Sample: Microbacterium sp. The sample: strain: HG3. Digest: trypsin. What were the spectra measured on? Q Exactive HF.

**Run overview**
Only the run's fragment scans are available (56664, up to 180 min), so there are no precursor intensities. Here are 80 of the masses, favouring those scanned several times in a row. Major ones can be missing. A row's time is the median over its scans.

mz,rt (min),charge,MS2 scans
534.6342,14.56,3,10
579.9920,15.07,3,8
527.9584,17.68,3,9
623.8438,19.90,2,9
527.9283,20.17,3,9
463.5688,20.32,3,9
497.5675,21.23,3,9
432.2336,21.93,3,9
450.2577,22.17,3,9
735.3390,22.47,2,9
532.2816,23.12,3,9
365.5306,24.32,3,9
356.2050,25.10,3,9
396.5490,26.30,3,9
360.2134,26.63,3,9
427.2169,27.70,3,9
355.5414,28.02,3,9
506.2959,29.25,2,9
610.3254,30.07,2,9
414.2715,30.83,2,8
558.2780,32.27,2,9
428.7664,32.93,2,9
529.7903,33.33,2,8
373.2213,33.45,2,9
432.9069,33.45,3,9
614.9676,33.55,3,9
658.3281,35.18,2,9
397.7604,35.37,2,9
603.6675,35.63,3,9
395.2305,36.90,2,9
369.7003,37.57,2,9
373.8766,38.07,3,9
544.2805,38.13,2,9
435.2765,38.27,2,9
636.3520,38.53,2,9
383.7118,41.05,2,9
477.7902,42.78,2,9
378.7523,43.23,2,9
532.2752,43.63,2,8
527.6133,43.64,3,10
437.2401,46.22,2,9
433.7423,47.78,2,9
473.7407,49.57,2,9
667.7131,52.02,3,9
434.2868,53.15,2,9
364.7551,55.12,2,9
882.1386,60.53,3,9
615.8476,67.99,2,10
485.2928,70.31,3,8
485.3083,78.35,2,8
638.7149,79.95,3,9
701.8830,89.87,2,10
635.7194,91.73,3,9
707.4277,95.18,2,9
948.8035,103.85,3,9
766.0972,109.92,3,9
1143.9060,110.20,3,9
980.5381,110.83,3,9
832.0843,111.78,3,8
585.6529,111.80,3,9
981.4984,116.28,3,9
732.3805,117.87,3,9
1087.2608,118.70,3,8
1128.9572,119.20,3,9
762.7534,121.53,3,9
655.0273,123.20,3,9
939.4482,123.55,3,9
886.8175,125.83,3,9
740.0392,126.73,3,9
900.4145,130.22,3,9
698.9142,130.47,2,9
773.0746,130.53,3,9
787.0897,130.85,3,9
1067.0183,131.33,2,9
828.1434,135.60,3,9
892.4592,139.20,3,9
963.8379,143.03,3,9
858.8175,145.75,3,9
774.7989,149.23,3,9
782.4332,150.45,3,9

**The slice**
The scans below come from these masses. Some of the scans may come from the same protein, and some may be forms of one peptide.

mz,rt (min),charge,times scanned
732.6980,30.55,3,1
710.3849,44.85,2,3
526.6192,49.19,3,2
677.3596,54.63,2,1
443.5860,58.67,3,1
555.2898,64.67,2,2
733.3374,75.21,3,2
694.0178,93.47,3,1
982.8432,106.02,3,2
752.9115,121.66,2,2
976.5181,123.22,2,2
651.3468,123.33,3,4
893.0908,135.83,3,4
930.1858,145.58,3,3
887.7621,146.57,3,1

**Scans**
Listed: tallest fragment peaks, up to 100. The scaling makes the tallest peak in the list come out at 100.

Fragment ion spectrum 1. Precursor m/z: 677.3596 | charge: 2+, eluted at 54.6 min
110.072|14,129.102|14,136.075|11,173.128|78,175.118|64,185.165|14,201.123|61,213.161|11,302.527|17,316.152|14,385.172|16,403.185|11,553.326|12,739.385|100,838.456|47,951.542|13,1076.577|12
Peptide candidates: {"SLSDLVGEGALHR": 0.99}
Peak annotations:
immonium H: 110.072
a2: 173.128
y1: 175.118
int. LV-CO: 185.165
b2: 201.123
int. LV: 213.161
int. LSD: 316.152
b4-H2O: 385.172
b4: 403.185
y5: 553.326
y7: 739.385
y8: 838.456
y9: 951.542

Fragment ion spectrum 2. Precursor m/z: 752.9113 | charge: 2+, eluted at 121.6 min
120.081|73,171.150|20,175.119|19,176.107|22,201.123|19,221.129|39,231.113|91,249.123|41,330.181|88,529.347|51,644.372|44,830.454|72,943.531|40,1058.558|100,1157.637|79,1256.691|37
Peptide candidates: {"FTVVDLWDAAVIR": 0.99}
Peak annotations:
immonium F: 120.081
y1: 175.119
int. TV: 201.123
a2: 221.129
b2-H2O: 231.113
b2: 249.123
b3-H2O: 330.181
y5: 529.347
y6: 644.372
y7: 830.454
y8: 943.531
y9: 1058.558
y10: 1157.637
y11: 1256.691

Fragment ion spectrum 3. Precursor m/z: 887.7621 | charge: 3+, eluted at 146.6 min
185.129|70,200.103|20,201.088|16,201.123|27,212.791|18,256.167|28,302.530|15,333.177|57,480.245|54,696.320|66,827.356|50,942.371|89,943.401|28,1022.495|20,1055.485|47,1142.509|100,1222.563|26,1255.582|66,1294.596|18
Peptide candidates: {"ALAEFLFDDEAALISLDMSEFGEK": 0.99}
Peak annotations:
b2: 185.129
int. AE: 201.088
int. IS: 201.123
b3: 256.167
y3: 333.177
y4: 480.245
y6: 696.320
y7: 827.356
y8: 942.371
b9: 1022.495
y9: 1055.485
y10: 1142.509
b11: 1222.563
y11: 1255.582

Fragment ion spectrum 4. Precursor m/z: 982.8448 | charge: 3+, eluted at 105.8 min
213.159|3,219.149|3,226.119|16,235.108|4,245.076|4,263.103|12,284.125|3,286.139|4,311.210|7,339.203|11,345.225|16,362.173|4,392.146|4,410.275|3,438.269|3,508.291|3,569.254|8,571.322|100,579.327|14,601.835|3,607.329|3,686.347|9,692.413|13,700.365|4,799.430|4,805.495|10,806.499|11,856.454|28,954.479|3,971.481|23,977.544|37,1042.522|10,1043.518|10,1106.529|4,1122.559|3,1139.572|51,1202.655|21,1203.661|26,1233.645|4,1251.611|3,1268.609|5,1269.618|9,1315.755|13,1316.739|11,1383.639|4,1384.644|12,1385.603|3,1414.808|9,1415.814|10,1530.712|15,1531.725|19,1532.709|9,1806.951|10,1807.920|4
Peptide candidates: no confident match

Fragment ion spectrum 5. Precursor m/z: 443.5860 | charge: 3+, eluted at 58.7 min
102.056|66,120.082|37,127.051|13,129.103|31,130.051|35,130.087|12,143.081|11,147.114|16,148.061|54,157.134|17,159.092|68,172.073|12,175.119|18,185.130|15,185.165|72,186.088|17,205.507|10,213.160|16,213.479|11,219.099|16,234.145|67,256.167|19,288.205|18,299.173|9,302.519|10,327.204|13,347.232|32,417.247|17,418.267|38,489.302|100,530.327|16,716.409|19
Peptide candidates: {"VIGQEEAIAALSK": 0.99}
Peak annotations:
immonium E: 102.056
y1-H2O: 129.103
y1-NH3: 130.087
y1: 147.114
a2: 185.165
b2: 213.160
y2: 234.145
int. AIA: 256.167
int. IGQ: 299.173
int. AIAA: 327.204
y3: 347.232
y4: 418.267
y5: 489.302

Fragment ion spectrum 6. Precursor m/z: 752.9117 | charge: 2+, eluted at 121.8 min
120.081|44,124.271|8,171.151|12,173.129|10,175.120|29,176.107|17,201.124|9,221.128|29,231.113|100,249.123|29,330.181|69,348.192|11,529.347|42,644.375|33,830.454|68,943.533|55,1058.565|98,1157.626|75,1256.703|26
The same precursor as scan 2 and at about the same time. The peaks in common include that scan's y1, y5, y6, y7, y8, y9, y10 and y11.
Peptide candidates: {"FTVVDLWDAAVIR": 0.99}
Peak annotations:
immonium F: 120.081
int. TV-CO: 173.129
y1: 175.120
int. TV: 201.124
a2: 221.128
b2-H2O: 231.113
b2: 249.123
b3-H2O: 330.181
b3: 348.192
y5: 529.347
y6: 644.375
y7: 830.454
y8: 943.533
y9: 1058.565
y10: 1157.626
y11: 1256.703

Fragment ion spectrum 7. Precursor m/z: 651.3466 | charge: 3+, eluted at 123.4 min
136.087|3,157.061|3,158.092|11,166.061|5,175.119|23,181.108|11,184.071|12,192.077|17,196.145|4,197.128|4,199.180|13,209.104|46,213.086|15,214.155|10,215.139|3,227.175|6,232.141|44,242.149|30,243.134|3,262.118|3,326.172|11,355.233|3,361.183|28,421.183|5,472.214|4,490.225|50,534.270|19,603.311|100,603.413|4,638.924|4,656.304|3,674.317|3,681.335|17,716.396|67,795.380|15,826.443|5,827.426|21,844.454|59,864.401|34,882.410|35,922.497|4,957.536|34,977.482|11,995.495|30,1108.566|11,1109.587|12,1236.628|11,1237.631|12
Peptide candidates: {"AHPDIFNSLLQILEEGR": 0.99}
Peak annotations:
y1-NH3: 158.092
y1: 175.119
a2: 181.108
int. LL-CO: 199.180
b2: 209.104
int. PD: 213.086
int. LQ-CO: 214.155
int. LE-CO: 215.139
int. LL: 227.175
y2: 232.141
int. LQ: 242.149
int. LE: 243.134
int. FN: 262.118
int. PDI: 326.172
int. LLQ: 355.233
y3: 361.183
b4: 421.183
y4-H2O: 472.214
y4: 490.225
b5: 534.270
y5: 603.311
int. PDIFNS: 674.317
b6: 681.335
y6: 716.396
b7: 795.380
y7-H2O: 826.443
y7-NH3: 827.426
y7: 844.454
b8-H2O: 864.401
b8: 882.410
y8: 957.536
b9-H2O: 977.482
b9: 995.495
b11: 1236.628
b11 iso1: 1237.631

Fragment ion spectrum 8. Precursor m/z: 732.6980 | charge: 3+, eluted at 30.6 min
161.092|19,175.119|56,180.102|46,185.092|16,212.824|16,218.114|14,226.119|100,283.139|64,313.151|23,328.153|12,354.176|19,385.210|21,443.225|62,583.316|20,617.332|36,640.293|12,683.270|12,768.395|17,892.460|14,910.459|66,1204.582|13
Peptide candidates: {"AAKPQSPTEPSSTSPSLSPQGAA": 0.60, "none of these": 0.40}
Peak annotations:
y2: 161.092
y3: 218.114
int. PQG: 283.139
int. PQS: 313.151
int. PQGA: 354.176
int. SPSL: 385.210
y5: 443.225
b6: 583.316
int. PQSPTE: 640.293
b9-H2O: 892.460
b9: 910.459

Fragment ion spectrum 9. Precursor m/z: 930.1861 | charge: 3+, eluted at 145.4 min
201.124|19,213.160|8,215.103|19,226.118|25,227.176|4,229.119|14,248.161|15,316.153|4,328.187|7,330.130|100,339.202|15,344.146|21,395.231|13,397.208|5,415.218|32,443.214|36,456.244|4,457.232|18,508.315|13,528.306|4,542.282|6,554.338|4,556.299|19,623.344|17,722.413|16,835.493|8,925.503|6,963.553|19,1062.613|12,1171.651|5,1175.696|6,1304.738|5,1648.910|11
Peptide candidates: {"VDDIIVFPQLSKEELVQIVDLFTK": 0.99}
Peak annotations:
int. LS: 201.124
int. IV: 213.160
b2: 215.103
int. PQ: 226.118
int. II: 227.176
int. DI: 229.119
y2: 248.161
int. IVD: 328.187
b3: 330.130
int. PQL: 339.202
int. DDI: 344.146
y3: 395.231
a4: 415.218
b4: 443.214
int. QIVD: 456.244
int. DDII: 457.232
y4: 508.315
a5: 528.306
b5: 556.299
y5: 623.344
y6: 722.413
y7: 835.493
y8: 963.553
y9: 1062.613
y10: 1175.696
y11: 1304.738
y14: 1648.910

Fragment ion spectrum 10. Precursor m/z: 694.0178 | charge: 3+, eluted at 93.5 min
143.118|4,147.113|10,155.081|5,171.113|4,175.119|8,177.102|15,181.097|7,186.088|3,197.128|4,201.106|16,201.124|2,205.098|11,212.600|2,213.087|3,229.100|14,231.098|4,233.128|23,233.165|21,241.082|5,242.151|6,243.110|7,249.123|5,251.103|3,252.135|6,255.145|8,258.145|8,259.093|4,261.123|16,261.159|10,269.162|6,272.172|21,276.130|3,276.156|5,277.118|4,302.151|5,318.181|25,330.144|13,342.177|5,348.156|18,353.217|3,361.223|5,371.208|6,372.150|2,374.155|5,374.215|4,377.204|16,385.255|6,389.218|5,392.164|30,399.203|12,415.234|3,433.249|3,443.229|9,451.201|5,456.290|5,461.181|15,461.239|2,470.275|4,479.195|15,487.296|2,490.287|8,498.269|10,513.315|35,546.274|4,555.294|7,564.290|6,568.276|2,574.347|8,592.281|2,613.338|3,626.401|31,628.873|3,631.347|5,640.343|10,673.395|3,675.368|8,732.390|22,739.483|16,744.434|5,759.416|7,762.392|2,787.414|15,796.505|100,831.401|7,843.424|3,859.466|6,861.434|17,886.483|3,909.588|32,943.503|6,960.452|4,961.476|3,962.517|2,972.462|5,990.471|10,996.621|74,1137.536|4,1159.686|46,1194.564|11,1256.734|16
Peptide candidates: {"LFGAPPGFVGFEEGGQLTEK": 0.99}
Peak annotations:
y1: 147.113
a2: 233.165
int. GGQ: 243.110
int. PPG: 252.135
y2-H2O: 258.145
b2: 261.159
y2: 276.156
int. PGF: 302.151
b3: 318.181
a4: 361.223
b4-H2O: 371.208
int. EGGQ: 372.150
y3: 377.204
b4: 389.218
int. PPGF: 399.203
y4: 490.287
int. PPGFV: 498.269
int. PPGFVG: 555.294
b7: 640.343
y6: 675.368
y7: 732.390
a8: 759.416
b8: 787.414
y8-H2O: 843.424
y8: 861.434
b9: 886.483
b10: 943.503
y9-H2O: 972.462
y9: 990.471
y10: 1137.536
y11: 1194.564
Probably co-isolated: MPYSIGLLGAIPR [z=2] - y1 175.119, b2 229.100, y2 272.172, y3 385.255, b3 392.164, y4 456.290, b4 479.195, y5 513.315, b5 592.281, y6 626.401, y7 739.483, y8 796.505, y9 909.588, y10 996.621, y11 1159.686, y12 1256.734

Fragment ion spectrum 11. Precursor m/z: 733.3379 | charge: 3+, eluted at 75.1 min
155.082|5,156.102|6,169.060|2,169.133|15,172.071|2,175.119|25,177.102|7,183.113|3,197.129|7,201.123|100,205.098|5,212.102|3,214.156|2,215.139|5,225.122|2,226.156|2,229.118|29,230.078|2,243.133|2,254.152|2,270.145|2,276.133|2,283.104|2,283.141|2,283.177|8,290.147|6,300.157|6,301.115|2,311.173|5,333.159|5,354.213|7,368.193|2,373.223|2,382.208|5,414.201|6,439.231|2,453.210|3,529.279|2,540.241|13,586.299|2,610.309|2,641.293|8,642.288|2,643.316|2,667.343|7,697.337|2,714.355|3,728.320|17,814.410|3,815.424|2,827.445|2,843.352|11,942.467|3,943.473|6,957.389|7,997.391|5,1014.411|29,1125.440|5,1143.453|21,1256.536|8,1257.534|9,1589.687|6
Peptide candidates: {"DIAGGPVGFQIEGNDSTSYDR": 0.99}
Peak annotations:
int. GP: 155.082
int. PV-CO: 169.133
int. GN: 172.071
y1: 175.119
int. GF-CO: 177.102
int. PV: 197.129
a2: 201.123
int. GF: 205.098
int. GGP: 212.102
int. IE-CO: 215.139
int. IE-H2O: 225.122
b2: 229.118
int. ND: 230.078
int. IE: 243.133
int. GPV: 254.152
int. FQ: 276.133
int. EGN-H2O: 283.104
int. AGGP: 283.141
y2: 290.147
b3: 300.157
int. EGN: 301.115
int. GGPV: 311.173
int. GFQ: 333.159
b5: 414.201
y3: 453.210
int. PVGFQ: 529.279
y4: 540.241
y5: 641.293
b8: 667.343
y6: 728.320
b9: 814.410
y7: 843.352
b10: 942.467
y8: 957.389
y9-NH3: 997.391
y9: 1014.411
y10-H2O: 1125.440
y10: 1143.453
y11: 1256.536
y11 iso1: 1257.534

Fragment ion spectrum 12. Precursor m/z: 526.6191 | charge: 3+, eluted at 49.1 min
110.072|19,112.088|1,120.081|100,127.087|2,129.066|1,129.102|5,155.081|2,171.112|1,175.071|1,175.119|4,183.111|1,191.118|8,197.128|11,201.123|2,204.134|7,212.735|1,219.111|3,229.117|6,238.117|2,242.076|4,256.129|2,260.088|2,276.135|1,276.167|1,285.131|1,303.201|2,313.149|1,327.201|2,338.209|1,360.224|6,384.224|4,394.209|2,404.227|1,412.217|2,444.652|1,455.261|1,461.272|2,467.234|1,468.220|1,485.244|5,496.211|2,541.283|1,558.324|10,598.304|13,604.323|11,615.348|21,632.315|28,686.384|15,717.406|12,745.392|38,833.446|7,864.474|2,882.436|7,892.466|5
Peptide candidates: {"RPSGSFIFAGPTGVGK": 0.99}
Peak annotations:
immonium R-NH3: 112.088
immonium F: 120.081
int. GP-CO: 127.087
int. AG: 129.066
y1-H2O: 129.102
int. GP: 155.081
int. FA-CO: 191.118
y2: 204.134
int. FA: 219.111
int. GPT-H2O: 238.117
int. GPT: 256.129
int. FAG: 276.135
y3: 303.201
int. GPTG: 313.149
y4: 360.224
int. PTGVG: 412.217
y5: 461.272
b5-H2O: 467.234
b5-NH3: 468.220
b5: 485.244
y6: 558.324
a6: 604.323
y7: 615.348
b6: 632.315
y8: 686.384
a7: 717.406
b7: 745.392
y9: 833.446
a8: 864.474
b8: 892.466

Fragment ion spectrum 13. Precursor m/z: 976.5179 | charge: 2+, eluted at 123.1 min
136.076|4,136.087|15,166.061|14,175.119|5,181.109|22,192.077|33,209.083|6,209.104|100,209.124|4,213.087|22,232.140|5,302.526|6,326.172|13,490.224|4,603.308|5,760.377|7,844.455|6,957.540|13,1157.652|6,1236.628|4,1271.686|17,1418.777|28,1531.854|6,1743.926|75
The same neutral mass as scan 7, at another charge and at about the same time. The peaks in common include that scan's b2, b11, y1, y2, y4, y5, y7 and y8.
Peptide candidates: {"AHPDIFNSLLQILEEGR": 0.99}
Peak annotations:
y1: 175.119
a2: 181.109
b2: 209.104
int. PD: 213.087
y2: 232.140
int. PDI: 326.172
y4: 490.224
y5: 603.308
y7: 844.455
y8: 957.540
y10: 1157.652
b11: 1236.628
y11: 1271.686
y12: 1418.777
y13: 1531.854
y15: 1743.926

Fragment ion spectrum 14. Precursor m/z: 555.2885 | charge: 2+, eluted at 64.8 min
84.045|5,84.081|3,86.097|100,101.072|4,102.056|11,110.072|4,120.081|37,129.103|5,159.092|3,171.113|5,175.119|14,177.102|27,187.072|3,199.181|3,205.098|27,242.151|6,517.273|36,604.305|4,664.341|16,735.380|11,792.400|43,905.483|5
Peptide candidates: {"GFLGAFPSASR": 0.99}
Peak annotations:
immonium L/I: 86.097
immonium F: 120.081
int. LG: 171.113
y1: 175.119
a2: 177.102
b2: 205.098
int. LGA: 242.151
y5: 517.273
y6: 664.341
y7: 735.380
y8: 792.400
y9: 905.483

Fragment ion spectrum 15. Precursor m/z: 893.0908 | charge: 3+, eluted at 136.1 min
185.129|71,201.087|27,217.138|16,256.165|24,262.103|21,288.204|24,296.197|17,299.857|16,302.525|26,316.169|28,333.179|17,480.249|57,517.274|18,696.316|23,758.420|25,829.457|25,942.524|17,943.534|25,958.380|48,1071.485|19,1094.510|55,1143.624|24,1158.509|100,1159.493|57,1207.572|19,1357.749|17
Against scan 3, this peptide measures about 15.99 Da heavier. Recurring here: scan 3's b2, b3, y3, y4 and y6. Shifted by that mass: that scan's y9 to 1071.485, y10 to 1158.509.
Peptide candidates: {"ALAEFLFDDEAALISLDM[Oxidation]SEFGEK": 0.90}
Peak annotations:
b2: 185.129
int. AE: 201.087
b3: 256.165
y3: 333.179
y4: 480.249
y6: 696.316
y8: 958.380
y9: 1071.485
y10-CH4SO: 1094.510
y10: 1158.509

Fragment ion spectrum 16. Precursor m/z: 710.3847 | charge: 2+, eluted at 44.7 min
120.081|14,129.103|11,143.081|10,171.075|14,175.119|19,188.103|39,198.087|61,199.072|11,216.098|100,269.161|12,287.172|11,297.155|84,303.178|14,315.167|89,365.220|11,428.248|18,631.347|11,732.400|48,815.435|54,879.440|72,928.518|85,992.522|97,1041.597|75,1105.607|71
Peptide candidates: {"NTVIIM[Oxidation]TTNLGAR": 0.99}
Peak annotations:
y1: 175.119
a2: 188.103
b2-H2O: 198.087
b2-NH3: 199.072
b2: 216.098
a3: 287.172
b3-H2O: 297.155
y3: 303.178
b3: 315.167
b4: 428.248
y6: 631.347
y7: 732.400
y8-CH4SO: 815.435
y8: 879.440
y9-CH4SO: 928.518
y9: 992.522
y10: 1105.607

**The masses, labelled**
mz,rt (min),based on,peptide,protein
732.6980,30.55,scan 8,AAKPQSPTEPSSTSPSLSPQGAA (uncertain),-
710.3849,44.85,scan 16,NTVIIM[Oxidation]TTNLGAR,ATP-dependent Clp protease ATP-binding subunit (A0AAJ5VA97)
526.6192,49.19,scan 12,RPSGSFIFAGPTGVGK,ATP-dependent Clp protease ATP-binding subunit (A0AAJ5VA97)
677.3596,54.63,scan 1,SLSDLVGEGALHR,-
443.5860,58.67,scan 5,VIGQEEAIAALSK,ATP-dependent Clp protease ATP-binding subunit (A0AAJ5VA97)
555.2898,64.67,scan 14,GFLGAFPSASR,-
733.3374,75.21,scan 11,DIAGGPVGFQIEGNDSTSYDR,ATP-dependent Clp protease ATP-binding subunit (A0AAJ5VA97)
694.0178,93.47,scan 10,LFGAPPGFVGFEEGGQLTEK,ATP-dependent Clp protease ATP-binding subunit (A0AAJ5VA97)
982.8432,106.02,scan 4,unassigned,-
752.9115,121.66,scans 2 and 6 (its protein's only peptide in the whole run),FTVVDLWDAAVIR,Spermine synthase (A0AAD3X1N6) (rests on one peptide)
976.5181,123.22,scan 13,AHPDIFNSLLQILEEGR,ATP-dependent Clp protease ATP-binding subunit (A0AAJ5VA97)
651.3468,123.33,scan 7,AHPDIFNSLLQILEEGR,ATP-dependent Clp protease ATP-binding subunit (A0AAJ5VA97)
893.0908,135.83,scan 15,ALAEFLFDDEAALISLDM[Oxidation]SEFGEK,ATP-dependent Clp protease ATP-binding subunit (A0AAJ5VA97)
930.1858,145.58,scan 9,VDDIIVFPQLSKEELVQIVDLFTK,ATP-dependent Clp protease ATP-binding subunit (A0AAJ5VA97)
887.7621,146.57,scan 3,ALAEFLFDDEAALISLDMSEFGEK,ATP-dependent Clp protease ATP-binding subunit (A0AAJ5VA97)

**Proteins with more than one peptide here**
- Scans 3, 5, 7, 9, 10, 11, 12, 13, 15 and 16: 8 peptides of ATP-dependent Clp protease ATP-binding subunit (PWF71_14845, A0AAJ5VA97, Microbacterium maritypicum). These scans cover residues 518-530, 544-559, 565-588, 594-613, 630-646, 659-692 and 713-736 of its 844 residues.